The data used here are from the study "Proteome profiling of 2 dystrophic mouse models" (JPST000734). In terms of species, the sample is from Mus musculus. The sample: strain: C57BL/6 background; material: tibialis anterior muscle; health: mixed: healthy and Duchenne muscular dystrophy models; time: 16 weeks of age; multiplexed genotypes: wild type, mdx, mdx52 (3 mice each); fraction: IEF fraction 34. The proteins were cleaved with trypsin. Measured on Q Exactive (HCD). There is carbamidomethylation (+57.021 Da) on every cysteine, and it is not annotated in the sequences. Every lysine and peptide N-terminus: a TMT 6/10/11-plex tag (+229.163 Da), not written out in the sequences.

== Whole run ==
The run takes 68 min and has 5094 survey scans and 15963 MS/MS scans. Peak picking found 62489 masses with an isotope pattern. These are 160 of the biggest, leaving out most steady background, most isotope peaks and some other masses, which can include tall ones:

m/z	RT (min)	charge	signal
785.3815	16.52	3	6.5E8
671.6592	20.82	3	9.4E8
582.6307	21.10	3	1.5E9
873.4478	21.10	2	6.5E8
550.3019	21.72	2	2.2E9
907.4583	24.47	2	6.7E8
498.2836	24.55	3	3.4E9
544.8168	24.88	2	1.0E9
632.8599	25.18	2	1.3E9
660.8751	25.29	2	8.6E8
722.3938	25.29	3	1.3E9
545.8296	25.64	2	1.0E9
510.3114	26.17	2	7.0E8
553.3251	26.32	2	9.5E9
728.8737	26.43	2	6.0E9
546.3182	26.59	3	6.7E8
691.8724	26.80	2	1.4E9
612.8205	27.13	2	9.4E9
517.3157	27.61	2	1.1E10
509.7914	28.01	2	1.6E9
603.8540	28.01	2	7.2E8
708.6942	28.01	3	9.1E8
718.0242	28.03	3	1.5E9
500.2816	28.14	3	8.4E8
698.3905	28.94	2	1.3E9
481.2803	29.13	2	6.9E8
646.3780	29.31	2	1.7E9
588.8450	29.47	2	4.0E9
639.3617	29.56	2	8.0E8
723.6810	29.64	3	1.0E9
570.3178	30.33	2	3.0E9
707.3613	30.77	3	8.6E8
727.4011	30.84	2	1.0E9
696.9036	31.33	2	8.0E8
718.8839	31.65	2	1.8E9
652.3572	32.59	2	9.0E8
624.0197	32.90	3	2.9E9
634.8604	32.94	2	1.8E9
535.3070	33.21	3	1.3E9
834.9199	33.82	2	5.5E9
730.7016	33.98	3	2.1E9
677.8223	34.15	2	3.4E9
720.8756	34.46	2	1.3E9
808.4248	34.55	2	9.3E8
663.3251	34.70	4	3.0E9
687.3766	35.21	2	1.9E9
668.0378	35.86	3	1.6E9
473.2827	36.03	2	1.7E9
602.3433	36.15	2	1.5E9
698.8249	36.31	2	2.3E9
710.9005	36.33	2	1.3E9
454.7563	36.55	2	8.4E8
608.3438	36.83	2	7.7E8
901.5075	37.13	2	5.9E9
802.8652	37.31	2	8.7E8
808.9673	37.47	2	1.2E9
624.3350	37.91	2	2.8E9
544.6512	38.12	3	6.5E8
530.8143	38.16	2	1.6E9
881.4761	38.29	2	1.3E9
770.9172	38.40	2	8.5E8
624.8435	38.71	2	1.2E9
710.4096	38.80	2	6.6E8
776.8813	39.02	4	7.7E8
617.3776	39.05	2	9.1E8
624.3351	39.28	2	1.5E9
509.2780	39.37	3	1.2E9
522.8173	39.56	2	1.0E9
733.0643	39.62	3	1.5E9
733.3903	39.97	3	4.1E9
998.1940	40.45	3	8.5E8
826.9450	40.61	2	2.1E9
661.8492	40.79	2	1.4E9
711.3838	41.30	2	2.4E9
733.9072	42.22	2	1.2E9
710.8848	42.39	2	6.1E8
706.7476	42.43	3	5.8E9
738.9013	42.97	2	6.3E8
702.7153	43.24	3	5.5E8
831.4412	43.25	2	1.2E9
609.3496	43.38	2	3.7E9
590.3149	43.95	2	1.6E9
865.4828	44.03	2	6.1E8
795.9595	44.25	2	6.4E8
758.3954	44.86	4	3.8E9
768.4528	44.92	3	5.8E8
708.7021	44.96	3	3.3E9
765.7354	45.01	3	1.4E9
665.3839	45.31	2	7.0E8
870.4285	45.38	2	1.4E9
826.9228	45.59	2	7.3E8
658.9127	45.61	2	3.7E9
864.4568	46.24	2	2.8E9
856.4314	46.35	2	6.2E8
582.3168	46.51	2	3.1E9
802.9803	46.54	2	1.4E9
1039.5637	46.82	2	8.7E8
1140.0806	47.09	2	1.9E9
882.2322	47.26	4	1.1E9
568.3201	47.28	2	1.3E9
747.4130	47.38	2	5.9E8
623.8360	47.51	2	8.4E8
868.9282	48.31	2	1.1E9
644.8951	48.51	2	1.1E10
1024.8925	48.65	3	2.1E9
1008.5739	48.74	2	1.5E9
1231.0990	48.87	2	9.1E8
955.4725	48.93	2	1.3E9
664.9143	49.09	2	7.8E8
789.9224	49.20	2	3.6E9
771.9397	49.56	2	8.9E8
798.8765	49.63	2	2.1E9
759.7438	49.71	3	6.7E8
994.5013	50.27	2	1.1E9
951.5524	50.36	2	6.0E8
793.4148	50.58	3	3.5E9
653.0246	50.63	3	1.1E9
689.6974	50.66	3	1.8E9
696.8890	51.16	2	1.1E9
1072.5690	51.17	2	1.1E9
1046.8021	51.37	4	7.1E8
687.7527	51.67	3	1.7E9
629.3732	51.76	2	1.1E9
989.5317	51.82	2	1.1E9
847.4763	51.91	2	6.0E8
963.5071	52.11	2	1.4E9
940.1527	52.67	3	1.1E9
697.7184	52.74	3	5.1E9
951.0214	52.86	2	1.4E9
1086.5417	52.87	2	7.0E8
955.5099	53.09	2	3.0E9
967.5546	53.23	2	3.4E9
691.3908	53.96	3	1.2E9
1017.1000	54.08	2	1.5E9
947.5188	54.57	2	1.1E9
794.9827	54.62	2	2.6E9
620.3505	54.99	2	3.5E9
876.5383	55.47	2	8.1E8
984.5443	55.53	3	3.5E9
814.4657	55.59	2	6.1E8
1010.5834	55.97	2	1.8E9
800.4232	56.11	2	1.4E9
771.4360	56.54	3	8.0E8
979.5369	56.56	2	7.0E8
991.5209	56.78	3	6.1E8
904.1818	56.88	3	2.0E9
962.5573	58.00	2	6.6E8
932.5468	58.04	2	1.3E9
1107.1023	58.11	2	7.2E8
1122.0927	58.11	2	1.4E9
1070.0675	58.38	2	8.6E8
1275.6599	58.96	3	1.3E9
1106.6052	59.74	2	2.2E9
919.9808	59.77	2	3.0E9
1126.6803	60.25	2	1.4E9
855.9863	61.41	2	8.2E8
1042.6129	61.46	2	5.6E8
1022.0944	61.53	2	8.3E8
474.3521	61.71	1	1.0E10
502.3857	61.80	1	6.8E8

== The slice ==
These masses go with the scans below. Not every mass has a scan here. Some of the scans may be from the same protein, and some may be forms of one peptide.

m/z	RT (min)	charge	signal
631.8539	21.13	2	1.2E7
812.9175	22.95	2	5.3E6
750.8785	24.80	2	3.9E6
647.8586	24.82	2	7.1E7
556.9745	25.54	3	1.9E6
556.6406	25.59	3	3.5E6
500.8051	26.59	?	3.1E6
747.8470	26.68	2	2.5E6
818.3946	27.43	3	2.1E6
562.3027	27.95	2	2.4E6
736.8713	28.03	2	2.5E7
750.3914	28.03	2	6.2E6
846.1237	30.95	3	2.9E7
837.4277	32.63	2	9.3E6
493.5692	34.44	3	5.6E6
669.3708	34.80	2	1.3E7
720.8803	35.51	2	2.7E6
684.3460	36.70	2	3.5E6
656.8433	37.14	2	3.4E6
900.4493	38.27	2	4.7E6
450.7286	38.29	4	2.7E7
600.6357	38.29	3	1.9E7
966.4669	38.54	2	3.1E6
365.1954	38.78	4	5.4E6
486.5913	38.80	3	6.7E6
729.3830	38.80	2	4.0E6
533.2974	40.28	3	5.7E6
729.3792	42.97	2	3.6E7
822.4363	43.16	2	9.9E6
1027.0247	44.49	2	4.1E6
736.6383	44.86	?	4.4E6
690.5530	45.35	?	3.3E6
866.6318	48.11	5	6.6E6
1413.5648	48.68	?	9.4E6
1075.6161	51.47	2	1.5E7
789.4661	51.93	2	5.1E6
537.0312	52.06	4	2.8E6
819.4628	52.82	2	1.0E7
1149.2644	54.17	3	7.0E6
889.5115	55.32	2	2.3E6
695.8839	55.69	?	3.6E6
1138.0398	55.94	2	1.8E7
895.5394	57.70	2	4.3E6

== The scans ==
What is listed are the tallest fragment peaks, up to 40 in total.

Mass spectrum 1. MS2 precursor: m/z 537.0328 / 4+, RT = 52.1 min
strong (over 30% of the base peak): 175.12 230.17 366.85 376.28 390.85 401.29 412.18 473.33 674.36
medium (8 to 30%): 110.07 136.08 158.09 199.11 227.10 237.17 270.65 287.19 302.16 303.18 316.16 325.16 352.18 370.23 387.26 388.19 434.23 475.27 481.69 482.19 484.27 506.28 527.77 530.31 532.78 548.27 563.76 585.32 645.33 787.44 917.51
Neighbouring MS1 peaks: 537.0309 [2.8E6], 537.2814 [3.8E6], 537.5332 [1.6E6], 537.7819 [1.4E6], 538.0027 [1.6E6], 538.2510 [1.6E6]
Fragment ions:
imm(Y)	136.08
intact tag	230.17
y2++	237.17
b1	287.19
b2-CH4SO	370.23
y1	376.28
b2	434.23
y2	473.33
y6++	475.27
b3-CH4SO	484.27
y7++	532.78
b3	548.27
b4-CH4SO	585.32
Candidate: GM[+15.9949]NTLVGYDLVPEPK, carrying a potassium ion in place of a proton (+37.956 Da) at an undetermined site [0.90]

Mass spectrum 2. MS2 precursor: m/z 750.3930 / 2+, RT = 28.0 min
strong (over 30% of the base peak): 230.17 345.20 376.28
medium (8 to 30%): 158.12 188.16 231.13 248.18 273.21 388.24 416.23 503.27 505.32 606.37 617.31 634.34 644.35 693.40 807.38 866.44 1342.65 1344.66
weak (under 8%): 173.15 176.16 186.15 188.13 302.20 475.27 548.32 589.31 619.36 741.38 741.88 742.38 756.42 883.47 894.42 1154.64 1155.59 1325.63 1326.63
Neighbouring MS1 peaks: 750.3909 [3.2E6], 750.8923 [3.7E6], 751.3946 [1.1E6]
Fragment ions:
intact tag	230.17
b1	345.20
y1	376.28
a2	388.24
b2	416.23
a3	475.27
b3	503.27
y2	505.32
a4	589.31
y3	606.37
b4	617.31
y4	693.40
precursor-H2O++	741.38
precursor-NH3++	741.88
precursor-NH3++ 13C	742.38
b5	807.38
y5-NH3	866.44
y5	883.47
b6	894.42
y8	1155.59
Candidate: DASNW[+3.9949]STEK [0.90]

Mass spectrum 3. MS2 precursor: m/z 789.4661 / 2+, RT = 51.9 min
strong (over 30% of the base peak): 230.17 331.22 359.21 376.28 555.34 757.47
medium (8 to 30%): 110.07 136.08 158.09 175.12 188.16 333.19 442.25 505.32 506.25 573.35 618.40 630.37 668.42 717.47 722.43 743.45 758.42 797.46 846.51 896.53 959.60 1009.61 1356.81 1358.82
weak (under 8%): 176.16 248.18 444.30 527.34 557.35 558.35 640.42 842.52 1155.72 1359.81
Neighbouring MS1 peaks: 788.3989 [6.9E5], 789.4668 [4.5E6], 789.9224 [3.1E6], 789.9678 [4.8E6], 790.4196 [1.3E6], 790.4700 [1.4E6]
Fragment ions:
intact tag	230.17
a1	331.22
b1	359.21
y1	376.28
b2-CH4SO	442.25
y2	505.32
b2	506.25
b3-CH4SO	555.34
y3	618.40
b4-CH4SO	668.42
y4	717.47
precursor-CH4SO++	757.47
b5-CH4SO	797.46
y5	846.51
b6-CH4SO	896.53
y6	959.60
b7-CH4SO	1009.61
y8-CH4SO	1155.72
Candidate: EM[+15.9949]LIEVIEK [0.99]

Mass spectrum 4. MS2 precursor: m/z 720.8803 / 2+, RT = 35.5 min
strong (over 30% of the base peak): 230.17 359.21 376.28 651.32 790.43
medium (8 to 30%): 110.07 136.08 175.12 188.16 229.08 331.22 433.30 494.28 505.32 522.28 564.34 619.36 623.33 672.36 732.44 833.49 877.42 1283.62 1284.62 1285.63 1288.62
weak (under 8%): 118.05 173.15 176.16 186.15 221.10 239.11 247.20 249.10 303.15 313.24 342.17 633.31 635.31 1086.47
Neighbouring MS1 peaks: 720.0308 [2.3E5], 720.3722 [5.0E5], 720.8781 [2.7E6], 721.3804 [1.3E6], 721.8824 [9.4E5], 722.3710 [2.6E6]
Fragment ions:
imm(Y)	136.08
intact tag	230.17
a1	331.22
b1	359.21
y1	376.28
y2	433.30
a2	494.28
b2	522.28
y3	564.34
a3	623.33
b3-H2O	633.31
b3	651.32
y5	790.43
b5	877.42
Candidate: EYEPEMGK [0.99]

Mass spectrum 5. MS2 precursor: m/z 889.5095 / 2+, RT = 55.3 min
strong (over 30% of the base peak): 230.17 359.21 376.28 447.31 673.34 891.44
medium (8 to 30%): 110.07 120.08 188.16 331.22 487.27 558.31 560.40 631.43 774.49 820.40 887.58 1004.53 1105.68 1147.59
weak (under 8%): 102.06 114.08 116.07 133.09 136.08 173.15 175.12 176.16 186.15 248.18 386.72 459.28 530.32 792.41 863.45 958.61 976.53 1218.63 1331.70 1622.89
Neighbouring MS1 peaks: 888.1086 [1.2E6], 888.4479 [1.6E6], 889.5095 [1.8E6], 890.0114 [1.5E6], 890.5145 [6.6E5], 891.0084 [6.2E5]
Fragment ions:
imm(E)	102.06
imm(F)	120.08
intact tag	230.17
a1	331.22
b1	359.21
y1	376.28
y2	447.31
a2	459.28
b2	487.27
a3	530.32
b3	558.31
y3	560.40
y4	631.43
b4	673.34
y5	774.49
a5	792.41
b5	820.40
a6	863.45
y6	887.58
b6	891.44
y7	958.61
a7	976.53
b7	1004.53
y8	1105.68
b8	1147.59
b9	1218.63
b10	1331.70
Candidate: EQADFAIE[+14.0157]ALAK [0.65] or EQADFALE[+14.0157]ALAK [0.25]
These differ only by I and L, which have the same mass.

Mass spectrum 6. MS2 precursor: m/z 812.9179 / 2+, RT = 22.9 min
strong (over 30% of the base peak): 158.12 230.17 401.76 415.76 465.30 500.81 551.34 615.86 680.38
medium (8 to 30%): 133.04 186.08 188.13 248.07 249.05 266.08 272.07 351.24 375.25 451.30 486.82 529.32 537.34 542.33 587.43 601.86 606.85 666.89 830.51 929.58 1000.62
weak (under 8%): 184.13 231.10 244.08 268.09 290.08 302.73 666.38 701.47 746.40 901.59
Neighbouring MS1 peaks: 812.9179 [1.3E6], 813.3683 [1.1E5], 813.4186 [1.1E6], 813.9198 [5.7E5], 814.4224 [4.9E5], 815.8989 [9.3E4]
Fragment ions:
imm(C(cam))	133.04
intact tag	230.17
y2-H2O	248.07
y2	266.08
b5++	500.81
b6-H2O++	542.33
b6++	551.34
b1	587.43
b7-H2O++	606.85
b7++	615.86
b8++	680.38
b2	701.47
b3	830.51
a4	901.59
b4	929.58
b5	1000.62
Candidate: KNEVATEECS [0.99]

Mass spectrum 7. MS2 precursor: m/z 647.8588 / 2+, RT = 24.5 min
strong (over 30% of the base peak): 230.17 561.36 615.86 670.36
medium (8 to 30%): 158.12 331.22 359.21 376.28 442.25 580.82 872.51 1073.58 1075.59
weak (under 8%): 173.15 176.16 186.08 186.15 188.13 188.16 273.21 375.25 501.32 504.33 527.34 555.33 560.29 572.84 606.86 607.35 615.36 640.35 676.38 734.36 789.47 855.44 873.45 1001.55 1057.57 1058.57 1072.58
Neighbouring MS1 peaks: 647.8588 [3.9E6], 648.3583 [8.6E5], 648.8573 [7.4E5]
Fragment ions:
intact tag	230.17
a1	331.22
b1	359.21
y1	376.28
b2-CH4SO	442.25
y2	504.33
b3-CH4SO	555.33
y3	561.36
precursor-CH4SO++	615.86
b4-CH4SO	670.36
y4	676.38
b4	734.36
y5	789.47
b6-CH4SO	855.44
y6-CH4SO	872.51
Candidate: EM[+15.9949]LN[+0.9840]GQK [0.99]

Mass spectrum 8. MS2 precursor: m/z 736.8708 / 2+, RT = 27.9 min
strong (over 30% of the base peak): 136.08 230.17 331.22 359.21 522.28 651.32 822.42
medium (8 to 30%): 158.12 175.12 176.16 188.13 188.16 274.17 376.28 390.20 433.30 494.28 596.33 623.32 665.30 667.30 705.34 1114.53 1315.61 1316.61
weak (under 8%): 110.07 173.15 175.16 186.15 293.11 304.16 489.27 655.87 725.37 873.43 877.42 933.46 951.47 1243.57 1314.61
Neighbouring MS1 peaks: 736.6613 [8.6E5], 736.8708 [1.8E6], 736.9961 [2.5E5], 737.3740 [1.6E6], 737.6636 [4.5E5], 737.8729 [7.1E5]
Relative to scan 4, this peptide measures about 31.98 Da heavier. Recurring here: scan 4's b1, b2, b3, b5, y1 and y2. Shifted by that mass: that scan's y3 to 596.33, y5 to 822.42.
Fragment ions:
imm(Y)	136.08
intact tag	230.17
int YE	293.11
a1	331.22
b1	359.21
y1	376.28
y2	433.30
a2	494.28
b2	522.28
y3	596.33
a3	623.32
b3	651.32
y4	725.37
y5	822.42
b5	877.42
y6-H2O	933.46
y6	951.47
y7	1114.53
Candidate: EYEPEM[+31.9898]GK [0.90]

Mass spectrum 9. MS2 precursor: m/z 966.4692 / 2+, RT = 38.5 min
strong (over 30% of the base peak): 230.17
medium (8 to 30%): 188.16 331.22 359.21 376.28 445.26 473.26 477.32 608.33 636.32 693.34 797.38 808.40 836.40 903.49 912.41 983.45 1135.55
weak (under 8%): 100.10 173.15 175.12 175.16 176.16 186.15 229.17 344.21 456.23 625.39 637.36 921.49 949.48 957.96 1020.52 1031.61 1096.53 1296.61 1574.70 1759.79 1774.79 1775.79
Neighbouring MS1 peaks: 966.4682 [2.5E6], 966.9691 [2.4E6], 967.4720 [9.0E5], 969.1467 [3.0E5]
Fragment ions:
intact tag	230.17
a1	331.22
b1	359.21
y1	376.28
a2	445.26
b2-NH3	456.23
b2	473.26
y2	477.32
a3	608.33
b3	636.32
y3	637.36
b4	693.34
y4	797.38
a5	808.40
b5	836.40
y5	912.41
a6	921.49
b6	949.48
precursor-NH3++	957.96
y6	983.45
b7	1020.52
y7	1096.53
b8	1135.55
y9	1296.61
Candidate: ENYGE[+14.0157]LADCCTK [0.90]

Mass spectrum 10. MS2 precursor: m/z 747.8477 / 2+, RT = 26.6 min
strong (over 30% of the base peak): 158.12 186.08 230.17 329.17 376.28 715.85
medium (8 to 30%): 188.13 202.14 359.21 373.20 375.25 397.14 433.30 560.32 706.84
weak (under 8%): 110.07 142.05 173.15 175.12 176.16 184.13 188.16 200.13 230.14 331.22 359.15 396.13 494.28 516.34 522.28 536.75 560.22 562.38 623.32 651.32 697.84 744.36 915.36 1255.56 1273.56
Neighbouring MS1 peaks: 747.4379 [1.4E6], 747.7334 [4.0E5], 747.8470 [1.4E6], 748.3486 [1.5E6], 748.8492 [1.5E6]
Fragment ions:
intact tag	230.17
a1	331.22
b1	359.21
y1	376.28
y2	433.30
a2	494.28
y3-CH4SO	516.34
b2	522.28
precursor-CH4SO++	715.85
b5	915.36
Candidate: EYEPEM[+15.9949]GK + a calcium ion in place of two protons (+37.947 Da) (site open) [0.40]

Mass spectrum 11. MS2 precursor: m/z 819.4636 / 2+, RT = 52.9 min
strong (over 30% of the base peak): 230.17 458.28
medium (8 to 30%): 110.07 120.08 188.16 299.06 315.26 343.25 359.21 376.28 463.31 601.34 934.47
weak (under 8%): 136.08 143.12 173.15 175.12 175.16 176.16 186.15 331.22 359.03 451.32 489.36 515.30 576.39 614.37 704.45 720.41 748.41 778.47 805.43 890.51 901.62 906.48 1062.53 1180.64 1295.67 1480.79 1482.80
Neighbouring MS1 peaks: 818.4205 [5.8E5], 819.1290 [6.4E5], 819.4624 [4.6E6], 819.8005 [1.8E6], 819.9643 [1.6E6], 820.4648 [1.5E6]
Fragment ions:
imm(F)	120.08
intact tag	230.17
a1	315.26
b1	343.25
y1	376.28
b2	458.28
y2	463.31
y3	576.39
b3	601.34
y4	704.45
a4	720.41
b4	748.41
b5	805.43
y6	890.51
a6	906.48
b6	934.47
b7	1062.53
y8	1180.64
y9	1295.67
Candidate: LDE[+14.0157]FGEQLSK [0.90]

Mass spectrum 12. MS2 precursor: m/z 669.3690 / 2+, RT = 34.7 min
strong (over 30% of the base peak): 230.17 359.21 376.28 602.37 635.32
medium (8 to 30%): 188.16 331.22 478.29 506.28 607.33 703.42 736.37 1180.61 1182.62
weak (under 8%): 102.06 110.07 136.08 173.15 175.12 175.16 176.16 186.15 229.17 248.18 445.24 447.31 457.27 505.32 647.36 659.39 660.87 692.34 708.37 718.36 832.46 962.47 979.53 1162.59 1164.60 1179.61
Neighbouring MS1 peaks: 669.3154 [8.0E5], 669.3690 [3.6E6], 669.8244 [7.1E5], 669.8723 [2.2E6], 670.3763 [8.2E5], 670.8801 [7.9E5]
Fragment ions:
imm(E)	102.06
intact tag	230.17
a1	331.22
b1	359.21
y1	376.28
a2	478.29
y2	505.32
b2	506.28
y3	602.37
a3	607.33
b3	635.32
y4	703.42
a4	708.37
b4-H2O	718.36
b4	736.37
y5	832.46
b6	962.47
y6	979.53
Candidate: EFETPEK [0.90]

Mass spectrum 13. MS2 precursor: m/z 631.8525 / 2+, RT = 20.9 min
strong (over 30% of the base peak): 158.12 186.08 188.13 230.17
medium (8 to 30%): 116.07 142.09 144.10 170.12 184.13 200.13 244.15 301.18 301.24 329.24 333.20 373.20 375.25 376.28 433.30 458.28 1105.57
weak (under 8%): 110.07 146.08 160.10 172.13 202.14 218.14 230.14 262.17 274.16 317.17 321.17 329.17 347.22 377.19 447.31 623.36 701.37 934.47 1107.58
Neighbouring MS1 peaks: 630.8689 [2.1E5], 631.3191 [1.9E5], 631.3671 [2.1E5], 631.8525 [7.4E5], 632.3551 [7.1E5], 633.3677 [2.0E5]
Fragment ions:
intact tag	230.17
a1	301.24
b1	329.24
y1	376.28
y2	433.30
b2	458.28
b4	701.37
y6	934.47
Candidate: VENEEGK [0.90]

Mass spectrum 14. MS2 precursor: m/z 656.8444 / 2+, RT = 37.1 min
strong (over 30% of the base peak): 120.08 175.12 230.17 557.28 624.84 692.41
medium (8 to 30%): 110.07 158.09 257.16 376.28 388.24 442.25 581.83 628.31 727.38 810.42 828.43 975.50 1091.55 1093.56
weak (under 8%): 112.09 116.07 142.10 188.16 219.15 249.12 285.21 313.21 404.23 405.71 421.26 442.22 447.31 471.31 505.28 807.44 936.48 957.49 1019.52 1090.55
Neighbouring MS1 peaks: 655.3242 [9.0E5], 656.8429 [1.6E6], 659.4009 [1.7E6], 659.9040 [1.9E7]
Fragment ions:
imm(R-NH3)	112.09
imm(F)	120.08
y1-NH3	158.09
y1	175.12
intact tag	230.17
y2-NH3	257.16
y3-NH3	404.23
y3	421.26
b2-CH4SO	442.25
y4-NH3	505.28
b3-CH4SO	557.28
precursor-CH4SO++	624.84
b4-CH4SO	628.31
y6	692.41
b5-CH4SO	727.38
y7	807.44
b6-CH4SO	828.43
y8	936.48
b7-CH4SO	975.50
Candidate: M[+15.9949]EDAVTFVR [0.99]

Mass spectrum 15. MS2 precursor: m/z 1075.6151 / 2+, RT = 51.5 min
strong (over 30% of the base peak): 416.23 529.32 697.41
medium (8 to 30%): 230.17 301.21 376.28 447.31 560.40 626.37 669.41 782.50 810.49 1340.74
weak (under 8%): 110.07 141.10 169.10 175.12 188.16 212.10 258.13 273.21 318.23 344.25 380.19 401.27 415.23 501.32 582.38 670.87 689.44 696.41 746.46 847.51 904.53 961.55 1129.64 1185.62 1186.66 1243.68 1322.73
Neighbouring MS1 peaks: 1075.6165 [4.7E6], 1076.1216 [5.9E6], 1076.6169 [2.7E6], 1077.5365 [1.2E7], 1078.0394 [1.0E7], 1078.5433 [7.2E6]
Fragment ions:
int PA-CO	141.10
int PA	169.10
int PGG	212.10
intact tag	230.17
a1	273.21
b1	301.21
y1	376.28
int PGGPA	380.19
b2	416.23
y2	447.31
a3	501.32
b3	529.32
y3	560.40
b4	626.37
a5	669.41
y13++	670.87
y4	689.44
b5	697.41
y5	746.46
a6	782.50
b6	810.49
y6	847.51
y7	904.53
y8	961.55
y10	1129.64
y11	1186.66
y12	1243.68
y13-H2O	1322.73
y13	1340.74
Candidate: ADLPALPGGPAGGTGELAK [0.99]

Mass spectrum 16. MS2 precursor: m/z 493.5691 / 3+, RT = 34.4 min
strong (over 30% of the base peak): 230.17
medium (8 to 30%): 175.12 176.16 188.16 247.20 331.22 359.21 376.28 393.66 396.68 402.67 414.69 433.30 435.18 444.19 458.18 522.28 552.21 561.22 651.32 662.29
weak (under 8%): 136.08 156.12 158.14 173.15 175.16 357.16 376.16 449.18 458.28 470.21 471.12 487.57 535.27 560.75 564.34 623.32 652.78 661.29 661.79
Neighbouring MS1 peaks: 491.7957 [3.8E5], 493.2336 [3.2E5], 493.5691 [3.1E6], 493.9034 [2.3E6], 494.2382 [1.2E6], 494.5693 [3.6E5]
Fragment ions: -
Candidate: unknown

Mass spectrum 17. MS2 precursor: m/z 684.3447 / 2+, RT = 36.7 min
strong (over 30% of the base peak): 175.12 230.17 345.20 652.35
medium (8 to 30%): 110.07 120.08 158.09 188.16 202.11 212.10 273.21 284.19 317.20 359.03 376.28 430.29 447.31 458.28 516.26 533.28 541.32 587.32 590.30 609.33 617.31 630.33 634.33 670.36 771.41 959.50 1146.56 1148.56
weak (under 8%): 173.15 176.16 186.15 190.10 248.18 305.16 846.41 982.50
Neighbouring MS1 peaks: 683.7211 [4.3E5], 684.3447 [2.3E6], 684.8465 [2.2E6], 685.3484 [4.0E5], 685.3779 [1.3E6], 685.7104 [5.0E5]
Fragment ions:
imm(F)	120.08
y1-NH3	158.09
y1	175.12
intact tag	230.17
y2-NH3	305.16
a1	317.20
b1	345.20
a2	430.29
b2	458.28
y4-NH3	516.26
y4	533.28
b3-CH4SO	541.32
y5-NH3	617.31
y5	634.33
precursor-CH4SO++	652.35
b4-CH4SO	670.36
b5-CH4SO	771.41
y7-CH4SO	846.41
y8-CH4SO	959.50
b7-CH4SO	982.50
Candidate: DLM[+15.9949]Q[+0.9840]TPNFR [0.98]

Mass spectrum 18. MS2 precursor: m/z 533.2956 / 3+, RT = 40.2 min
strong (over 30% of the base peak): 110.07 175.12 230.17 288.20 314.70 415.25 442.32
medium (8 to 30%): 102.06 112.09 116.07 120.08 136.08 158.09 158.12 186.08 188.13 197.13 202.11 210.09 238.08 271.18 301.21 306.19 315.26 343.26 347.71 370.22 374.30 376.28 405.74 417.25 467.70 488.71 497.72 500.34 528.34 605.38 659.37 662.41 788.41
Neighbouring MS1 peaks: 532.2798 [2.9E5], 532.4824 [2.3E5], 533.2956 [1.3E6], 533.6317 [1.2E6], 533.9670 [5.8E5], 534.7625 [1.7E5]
Fragment ions: -
Candidate: unassigned

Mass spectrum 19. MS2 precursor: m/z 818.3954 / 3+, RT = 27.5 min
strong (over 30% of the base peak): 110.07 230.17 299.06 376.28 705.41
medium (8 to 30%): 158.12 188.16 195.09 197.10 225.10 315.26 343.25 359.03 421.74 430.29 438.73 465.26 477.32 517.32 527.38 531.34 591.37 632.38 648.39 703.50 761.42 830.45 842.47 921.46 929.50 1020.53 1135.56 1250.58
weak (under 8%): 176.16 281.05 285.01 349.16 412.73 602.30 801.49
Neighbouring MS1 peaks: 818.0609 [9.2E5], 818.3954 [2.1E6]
Fragment ions:
imm(H)	110.07
int HG	195.09
int SH-CO	197.10
int SH	225.10
intact tag	230.17
a1	315.26
b1	343.25
y1	376.28
y6-H2O++	412.73
y6++	421.74
b2	430.29
y7++	465.26
y2	477.32
b3	531.34
y3	591.37
b4	632.38
y4	648.39
y5	705.41
b5	761.42
y6	842.47
b6	921.46
y7	929.50
b7	1020.53
b8	1135.56
b9	1250.58
Candidate: LSTTECVDDSGESHGGNTK isolated at M+1 [0.99]

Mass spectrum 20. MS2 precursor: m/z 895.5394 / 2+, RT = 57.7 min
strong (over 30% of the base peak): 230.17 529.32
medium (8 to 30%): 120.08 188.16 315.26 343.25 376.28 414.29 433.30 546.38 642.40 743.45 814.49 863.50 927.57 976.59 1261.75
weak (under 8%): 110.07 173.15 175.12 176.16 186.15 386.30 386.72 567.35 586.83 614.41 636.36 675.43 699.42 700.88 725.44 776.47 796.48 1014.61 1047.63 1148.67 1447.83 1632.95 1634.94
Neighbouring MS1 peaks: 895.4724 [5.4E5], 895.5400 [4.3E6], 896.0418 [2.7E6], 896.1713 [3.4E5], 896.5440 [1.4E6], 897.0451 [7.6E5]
Fragment ions:
intact tag	230.17
a1	315.26
b1	343.25
y1	376.28
a2	386.30
b2	414.29
y2	433.30
b3	529.32
y3	546.38
a4	614.41
b4	642.40
y4	675.43
b5-H2O	725.44
b5	743.45
y5	776.47
b6-H2O	796.48
b6	814.49
y6	863.50
b7	927.57
y7	976.59
b8	1014.61
y8	1047.63
y9	1148.67
y10	1261.75
y12	1447.83
Candidate: LADITAISTELGK [0.99]

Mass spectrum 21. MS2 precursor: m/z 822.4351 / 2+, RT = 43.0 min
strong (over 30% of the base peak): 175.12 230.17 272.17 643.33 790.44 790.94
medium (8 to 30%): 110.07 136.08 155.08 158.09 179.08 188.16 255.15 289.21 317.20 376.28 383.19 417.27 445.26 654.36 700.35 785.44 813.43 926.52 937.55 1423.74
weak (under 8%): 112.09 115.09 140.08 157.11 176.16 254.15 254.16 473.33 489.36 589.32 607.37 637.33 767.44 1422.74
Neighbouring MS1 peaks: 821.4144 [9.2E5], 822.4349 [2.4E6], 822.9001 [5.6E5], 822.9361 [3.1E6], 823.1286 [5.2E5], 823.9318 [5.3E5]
Fragment ions:
imm(R-NH3)	112.09
int PG	155.08
y1-H2O	157.11
y1-NH3	158.09
y1	175.12
intact tag	230.17
int PGV	254.15
y2-H2O	254.16
y2-NH3	255.15
y2	272.17
a1	289.21
b1	317.20
int PGVE	383.19
a2	417.27
b2	445.26
y6-NH3	637.33
b4-CH4SO	643.33
y6	654.36
b5-CH4SO	700.35
y7	767.44
precursor-CH4SO++	790.44
precursor-CH4SO++ 13C	790.94
precursor-H2O++	813.43
b7-CH4SO	926.52
y9	937.55
Candidate: SQM[+15.9949]DGLIPGVEPR [0.99]

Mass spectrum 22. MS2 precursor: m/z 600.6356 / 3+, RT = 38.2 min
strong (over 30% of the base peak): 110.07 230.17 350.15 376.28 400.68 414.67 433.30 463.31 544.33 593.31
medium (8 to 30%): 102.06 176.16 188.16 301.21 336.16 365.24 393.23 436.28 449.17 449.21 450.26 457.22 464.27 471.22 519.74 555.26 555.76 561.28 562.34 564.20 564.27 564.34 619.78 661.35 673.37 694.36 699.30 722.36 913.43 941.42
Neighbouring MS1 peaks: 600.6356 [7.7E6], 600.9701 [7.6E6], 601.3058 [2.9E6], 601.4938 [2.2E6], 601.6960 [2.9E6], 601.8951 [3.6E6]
Fragment ions:
imm(E)	102.06
intact tag	230.17
a1	365.24
y1	376.28
b1	393.23
y2	433.30
int E[+37.9469]LPA	449.17
b2	450.26
y3-H2O	544.33
y8-H2O++	561.28
y3	562.34
b4	661.35
y4-H2O	673.37
a6	913.43
b6	941.42
Candidate: YGPNELPAEEGK, carrying a calcium ion in place of two protons (+37.947 Da) at an undetermined site [0.90]

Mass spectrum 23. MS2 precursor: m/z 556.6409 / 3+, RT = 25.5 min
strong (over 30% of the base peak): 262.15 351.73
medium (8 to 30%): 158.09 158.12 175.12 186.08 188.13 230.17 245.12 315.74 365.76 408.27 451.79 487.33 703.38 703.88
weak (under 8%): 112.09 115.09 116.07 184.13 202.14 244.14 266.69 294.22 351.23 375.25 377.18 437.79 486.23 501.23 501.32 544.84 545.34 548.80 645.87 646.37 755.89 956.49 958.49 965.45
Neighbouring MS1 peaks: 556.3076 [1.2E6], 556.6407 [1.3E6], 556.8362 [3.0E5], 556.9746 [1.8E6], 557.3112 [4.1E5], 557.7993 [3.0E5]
Fragment ions:
imm(R-NH3)	112.09
y1-NH3	158.09
y1	175.12
intact tag	230.17
y2-H2O	244.14
y2-NH3	245.12
y2	262.15
b1++	294.22
b2++	351.73
y3	377.18
b3++	408.27
b4++	451.79
b5++	501.32
b6++	544.84
b8++	645.87
b8++ 13C	646.37
b9++	703.38
b9++ 13C	703.88
y9	965.45
Candidate: KDLSVSSDDSR isolated at M+1 [0.99]

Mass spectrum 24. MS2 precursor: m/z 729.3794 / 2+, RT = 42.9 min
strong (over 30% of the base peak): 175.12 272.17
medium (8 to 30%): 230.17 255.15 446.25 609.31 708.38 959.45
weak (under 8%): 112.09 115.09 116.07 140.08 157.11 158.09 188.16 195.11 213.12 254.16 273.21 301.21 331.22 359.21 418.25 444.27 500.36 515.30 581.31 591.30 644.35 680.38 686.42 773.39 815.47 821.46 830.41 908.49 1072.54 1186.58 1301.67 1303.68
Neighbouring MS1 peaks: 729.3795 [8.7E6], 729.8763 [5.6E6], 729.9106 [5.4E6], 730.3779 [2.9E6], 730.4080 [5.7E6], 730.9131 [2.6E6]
Fragment ions:
imm(R-NH3)	112.09
y1-H2O	157.11
y1-NH3	158.09
y1	175.12
intact tag	230.17
y2-H2O	254.16
y2-NH3	255.15
y2	272.17
a1	331.22
b1	359.21
a2	418.25
b2	446.25
a3	581.31
b3-H2O	591.30
b3	609.31
a4	680.38
b4	708.38
b5	821.46
b6	908.49
b8	1186.58
Candidate: ESYVLSYDPR [0.99]

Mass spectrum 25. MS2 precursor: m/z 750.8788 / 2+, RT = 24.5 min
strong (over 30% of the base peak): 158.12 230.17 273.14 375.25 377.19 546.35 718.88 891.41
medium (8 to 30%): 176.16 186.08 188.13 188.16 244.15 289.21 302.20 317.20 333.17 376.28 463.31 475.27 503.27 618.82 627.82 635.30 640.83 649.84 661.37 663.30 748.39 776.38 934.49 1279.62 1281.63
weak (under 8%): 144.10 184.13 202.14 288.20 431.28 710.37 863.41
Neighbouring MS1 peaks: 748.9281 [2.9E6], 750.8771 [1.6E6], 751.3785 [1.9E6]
Fragment ions:
intact tag	230.17
a1	289.21
b1	317.20
y1	376.28
y2	463.31
a3	475.27
b3	503.27
y3-CH4SO	546.35
a4	635.30
y4-CH4SO	661.37
b4	663.30
precursor-CH4SO++	718.88
a5	748.39
b5	776.38
a6	863.41
b6	891.41
y6-CH4SO	934.49
Candidate: SGECIDM[+15.9949]SK [0.99]

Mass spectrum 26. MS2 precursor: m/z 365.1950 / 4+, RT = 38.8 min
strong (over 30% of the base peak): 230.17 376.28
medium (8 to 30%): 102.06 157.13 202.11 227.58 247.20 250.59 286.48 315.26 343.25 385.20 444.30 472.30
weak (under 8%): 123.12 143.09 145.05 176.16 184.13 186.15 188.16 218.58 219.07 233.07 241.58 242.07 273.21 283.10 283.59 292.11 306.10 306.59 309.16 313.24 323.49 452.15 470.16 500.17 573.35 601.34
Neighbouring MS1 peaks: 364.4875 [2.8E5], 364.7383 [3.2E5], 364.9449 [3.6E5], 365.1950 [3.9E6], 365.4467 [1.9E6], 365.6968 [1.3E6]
Fragment ions:
imm(E)	102.06
intact tag	230.17
a1	315.26
b1	343.25
y1	376.28
a2	444.30
b2	472.30
a3	573.35
b3	601.34
Candidate: LEELNSEK and a calcium ion in place of two protons (+37.947 Da), position not fixed by the fragments [0.90]

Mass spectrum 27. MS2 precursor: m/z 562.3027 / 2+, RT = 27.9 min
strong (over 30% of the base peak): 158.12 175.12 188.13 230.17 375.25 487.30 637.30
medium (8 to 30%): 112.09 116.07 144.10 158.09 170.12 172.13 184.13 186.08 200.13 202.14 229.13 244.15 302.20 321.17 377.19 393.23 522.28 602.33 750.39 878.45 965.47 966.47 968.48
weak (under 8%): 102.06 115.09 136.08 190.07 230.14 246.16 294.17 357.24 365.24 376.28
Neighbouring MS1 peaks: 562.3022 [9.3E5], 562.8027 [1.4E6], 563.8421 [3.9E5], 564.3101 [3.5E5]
Fragment ions:
imm(E)	102.06
imm(R-NH3)	112.09
imm(Y)	136.08
y1-NH3	158.09
y1	175.12
y2-NH3	229.13
intact tag	230.17
y4++	244.15
y2	246.16
a1	365.24
b1	393.23
y4	487.30
b2	522.28
y5	602.33
b3	637.30
b4	750.39
b5	878.45
Candidate: YEDLQAR [0.98]

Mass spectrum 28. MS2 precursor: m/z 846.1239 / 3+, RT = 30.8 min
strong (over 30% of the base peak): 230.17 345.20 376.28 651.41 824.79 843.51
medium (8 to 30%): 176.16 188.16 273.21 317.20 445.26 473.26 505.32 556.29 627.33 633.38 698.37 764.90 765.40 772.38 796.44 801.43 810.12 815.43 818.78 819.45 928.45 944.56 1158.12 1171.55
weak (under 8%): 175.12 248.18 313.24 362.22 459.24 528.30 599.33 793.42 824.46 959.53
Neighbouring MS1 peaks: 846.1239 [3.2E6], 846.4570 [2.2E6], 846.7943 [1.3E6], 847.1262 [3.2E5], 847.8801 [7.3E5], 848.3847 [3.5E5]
Fragment ions:
intact tag	230.17
a1	317.20
b1	345.20
y1	376.28
a2	445.26
b2	473.26
y2	505.32
b3-CH4SO	556.29
b4-CH4SO	627.33
y3	633.38
y7++	651.41
b5-CH4SO	698.37
precursor-CH4SO+++	824.79
y5	843.51
b7-CH4SO	928.45
y6	944.56
b9-CH4SO	1171.55
Candidate: DQM[+15.9949]AATEQDKTPLQQ[+0.9840]K [0.98]

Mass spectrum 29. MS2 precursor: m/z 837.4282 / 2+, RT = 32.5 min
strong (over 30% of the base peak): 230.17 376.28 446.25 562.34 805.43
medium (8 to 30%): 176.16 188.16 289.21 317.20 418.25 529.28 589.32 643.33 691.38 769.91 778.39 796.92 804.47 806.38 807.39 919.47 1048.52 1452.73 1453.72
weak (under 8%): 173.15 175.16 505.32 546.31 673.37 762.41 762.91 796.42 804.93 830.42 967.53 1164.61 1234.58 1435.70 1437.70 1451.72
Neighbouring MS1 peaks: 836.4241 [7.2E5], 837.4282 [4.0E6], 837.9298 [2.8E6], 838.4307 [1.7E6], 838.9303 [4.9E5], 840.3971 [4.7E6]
Fragment ions:
intact tag	230.17
a1	289.21
b1	317.20
y1	376.28
a2	418.25
b2	446.25
y2	505.32
b3-CH4SO	529.28
y3	562.34
b4-CH4SO	643.33
y4-H2O	673.37
y4	691.38
y5	804.47
precursor-CH4SO++	805.43
b6-CH4SO	919.47
y6	967.53
b7-CH4SO	1048.52
y8-CH4SO	1164.61
b9-CH4SO	1234.58
Candidate: SEM[+15.9949]NYIEGEK [0.99]

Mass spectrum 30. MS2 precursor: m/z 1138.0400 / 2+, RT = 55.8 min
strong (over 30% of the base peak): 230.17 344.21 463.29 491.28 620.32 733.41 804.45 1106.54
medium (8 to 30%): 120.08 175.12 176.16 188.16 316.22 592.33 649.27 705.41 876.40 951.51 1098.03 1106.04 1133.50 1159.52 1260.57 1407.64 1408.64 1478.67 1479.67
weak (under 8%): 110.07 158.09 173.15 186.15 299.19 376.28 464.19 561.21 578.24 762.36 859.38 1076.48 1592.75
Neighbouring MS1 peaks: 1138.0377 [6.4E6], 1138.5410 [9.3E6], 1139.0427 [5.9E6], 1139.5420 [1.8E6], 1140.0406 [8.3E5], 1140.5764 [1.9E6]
Fragment ions:
imm(F)	120.08
y1-NH3	158.09
y1	175.12
intact tag	230.17
a1	316.22
b1	344.21
a2	463.29
y3	464.19
b2	491.28
y4-NH3	561.21
y4	578.24
a3	592.33
b3	620.32
y5	649.27
a4	705.41
b4	733.41
y6	762.36
b5	804.45
y7-NH3	859.38
y7	876.40
b6	951.51
y9	1076.48
precursor-CH4SO++	1106.04
precursor-CH4SO++ 13C	1106.54
y10-CH4SO	1159.52
y11-CH4SO	1260.57
y12-CH4SO	1407.64
y12-CH4SO 13C	1408.64
y13-CH4SO	1478.67
y13-CH4SO 13C	1479.67
Candidate: NFELAFTM[+15.9949]AENLANCER [0.99]

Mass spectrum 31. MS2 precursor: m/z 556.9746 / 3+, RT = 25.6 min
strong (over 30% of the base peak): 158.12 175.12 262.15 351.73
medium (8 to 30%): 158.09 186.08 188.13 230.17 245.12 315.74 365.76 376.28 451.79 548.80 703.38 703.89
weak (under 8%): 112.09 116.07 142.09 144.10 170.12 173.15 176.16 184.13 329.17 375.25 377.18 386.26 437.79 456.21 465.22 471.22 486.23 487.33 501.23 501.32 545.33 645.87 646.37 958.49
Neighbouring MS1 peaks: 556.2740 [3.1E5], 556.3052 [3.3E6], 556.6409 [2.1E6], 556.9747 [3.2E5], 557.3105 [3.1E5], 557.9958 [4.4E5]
Fragment ions:
imm(R-NH3)	112.09
y1-NH3	158.09
y1	175.12
intact tag	230.17
y2-NH3	245.12
y2	262.15
b2++	351.73
y3	377.18
b4++	451.79
b5++	501.32
b8++	645.87
b8++ 13C	646.37
b9++	703.38
b9++ 13C	703.89
Candidate: KDLSVSSDDSR isolated at M+2 [0.99]

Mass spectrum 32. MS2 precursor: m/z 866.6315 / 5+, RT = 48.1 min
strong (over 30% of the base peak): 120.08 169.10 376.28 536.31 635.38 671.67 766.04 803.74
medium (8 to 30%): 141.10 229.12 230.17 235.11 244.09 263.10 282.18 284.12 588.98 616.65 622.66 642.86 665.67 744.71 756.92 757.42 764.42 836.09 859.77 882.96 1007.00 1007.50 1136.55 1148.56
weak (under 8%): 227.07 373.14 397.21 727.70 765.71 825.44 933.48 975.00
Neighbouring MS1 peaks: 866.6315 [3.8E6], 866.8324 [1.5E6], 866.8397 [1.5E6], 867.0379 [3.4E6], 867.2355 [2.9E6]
Fragment ions:
imm(F)	120.08
int PA-CO	141.10
int PA	169.10
int EV	229.12
intact tag	230.17
int DF-CO	235.11
int DQ	244.09
int DF	263.10
int LPA	282.18
int PAD	284.12
int EDQ	373.14
y1	376.28
int PADL	397.21
y2	536.31
b11+++	588.98
b12+++	622.66
y3	635.38
b7++	642.86
b13+++	671.67
b15+++	727.70
b9++	756.92
b9++ 13C	757.42
y4	764.42
b16+++	766.04
b17+++	803.74
b10++	825.44
b18+++	836.09
b19+++	859.77
b11++	882.96
b12++	933.48
b13++	1007.00
y6	1007.50
y7	1136.55
b16++	1148.56
Candidate: KAHCLSEVEHDTM[+15.9949]PADLPAIAADFVEDQEVCK [0.90]

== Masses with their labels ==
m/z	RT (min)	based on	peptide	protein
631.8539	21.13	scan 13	VENEEGK	Ahsa1
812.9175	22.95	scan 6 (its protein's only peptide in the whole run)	KNEVATEECS	Senp8 (rests on one peptide)
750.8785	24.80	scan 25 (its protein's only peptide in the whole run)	SGECIDM[+15.9949]SK	Vldlr (rests on one peptide)
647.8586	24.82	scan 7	EM[+15.9949]LN[+0.9840]GQK	Gpd1
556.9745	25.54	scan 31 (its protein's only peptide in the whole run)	KDLSVSSDDSR isolated at M+2	P2ry2 (rests on one peptide)
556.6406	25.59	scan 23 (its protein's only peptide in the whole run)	KDLSVSSDDSR isolated at M+1	P2ry2 (rests on one peptide)
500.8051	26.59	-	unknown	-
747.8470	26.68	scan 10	EYEPEM[+15.9949]GK with a calcium ion in place of two protons (+37.947 Da) (unlocalised) (only a guess)	Atp2a1 (or a close relative), if the peptide is right
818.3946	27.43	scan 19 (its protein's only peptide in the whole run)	LSTTECVDDSGESHGGNTK isolated at M+1	Pxdn (rests on one peptide)
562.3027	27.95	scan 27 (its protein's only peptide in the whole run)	YEDLQAR	Trim12c (rests on one peptide)
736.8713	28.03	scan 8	EYEPEM[+31.9898]GK	Atp2a1 (or a close relative)
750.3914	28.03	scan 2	DASNW[+3.9949]STEK	Ahsa1
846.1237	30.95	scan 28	DQM[+15.9949]AATEQDKTPLQQ[+0.9840]K	Atp2a1
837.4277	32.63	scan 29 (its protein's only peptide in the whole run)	SEM[+15.9949]NYIEGEK	Sorbs1 (rests on one peptide)
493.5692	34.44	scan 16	unknown	-
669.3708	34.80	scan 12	EFETPEK	Nop58
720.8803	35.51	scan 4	EYEPEMGK	Atp2a1 (or a close relative)
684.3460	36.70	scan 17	DLM[+15.9949]Q[+0.9840]TPNFR	Gpd1
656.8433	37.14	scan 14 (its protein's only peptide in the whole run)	M[+15.9949]EDAVTFVR	Fastkd2 (rests on one peptide)
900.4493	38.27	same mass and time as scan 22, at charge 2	YGPNELPAEEGK plus a calcium ion in place of two protons (+37.947 Da), site not determined	Atp2a1
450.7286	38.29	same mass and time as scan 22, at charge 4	YGPNELPAEEGK plus a calcium ion in place of two protons (+37.947 Da), site not determined	Atp2a1
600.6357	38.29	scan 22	YGPNELPAEEGK + a calcium ion in place of two protons (+37.947 Da) (site open)	Atp2a1
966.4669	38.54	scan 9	ENYGE[+14.0157]LADCCTK	Alb
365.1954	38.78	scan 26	LEELNSEK, carrying a calcium ion in place of two protons (+37.947 Da) at an undetermined site	Agl
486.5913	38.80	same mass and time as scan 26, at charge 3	LEELNSEK and a calcium ion in place of two protons (+37.947 Da), position not fixed by the fragments	Agl
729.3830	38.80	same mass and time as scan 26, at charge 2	LEELNSEK + a calcium ion in place of two protons (+37.947 Da) (site open)	Agl
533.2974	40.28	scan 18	unknown	-
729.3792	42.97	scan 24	ESYVLSYDPR	Endog
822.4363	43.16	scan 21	SQM[+15.9949]DGLIPGVEPR	Nop58
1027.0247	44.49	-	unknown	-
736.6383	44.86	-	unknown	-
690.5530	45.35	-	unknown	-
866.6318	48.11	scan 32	KAHCLSEVEHDTM[+15.9949]PADLPAIAADFVEDQEVCK	Alb
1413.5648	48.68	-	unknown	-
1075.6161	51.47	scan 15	ADLPALPGGPAGGTGELAK	Endog
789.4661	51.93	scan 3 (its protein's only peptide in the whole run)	EM[+15.9949]LIEVIEK	Ap3b1 (rests on one peptide)
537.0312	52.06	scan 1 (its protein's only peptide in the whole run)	GM[+15.9949]NTLVGYDLVPEPK and a potassium ion in place of a proton (+37.956 Da), position not fixed by the fragments	Cox5a (rests on one peptide)
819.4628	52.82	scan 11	LDE[+14.0157]FGEQLSK	Atp2a1 (or a close relative)
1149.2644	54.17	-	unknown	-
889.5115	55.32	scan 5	EQADFAIE[+14.0157]ALAK (I or L uncertain)	Myh9 (or a close relative)
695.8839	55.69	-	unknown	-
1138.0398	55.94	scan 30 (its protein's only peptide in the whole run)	NFELAFTM[+15.9949]AENLANCER	Smtnl2 (rests on one peptide)
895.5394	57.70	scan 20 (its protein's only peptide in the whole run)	LADITAISTELGK	Plekhm2 (rests on one peptide)

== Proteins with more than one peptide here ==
- Scans 2 and 13: 2 peptides of Activator of 90 kDa heat shock protein ATPase homolog 1 (Ahsa1, Q8BK64). These scans cover residues 31-39 and 49-55 of its 338 residues.
- Scans 4, 8, 11, 22 and 28: 4 peptides of Sarcoplasmic/endoplasmic reticulum calcium ATPase 1 (Atp2a1, Q8R429). These scans cover residues 36-47, 121-128 and 237-262 of its 994 residues. 2 of the peptides could also come from a close relative. Scan 10 may belong here too.
- Scans 7 and 17: 2 peptides of Glycerol-3-phosphate dehydrogenase [NAD(+)], cytoplasmic (Gpd1, P13707). These scans cover residues 179-187 and 290-296 of its 349 residues.
- Scans 9 and 32: 2 peptides of Albumin (Alb, P07724). These scans cover residues 106-117 and 310-341 of its 608 residues.
- Scans 12 and 21: 2 peptides of Nucleolar protein 58 (Nop58, Q6DFW4). These scans cover residues 31-37 and 121-133 of its 536 residues.
- Scans 15 and 24: 2 peptides of Endonuclease G, mitochondrial (Endog, O08600). These scans cover residues 45-63 and 76-85 of its 294 residues.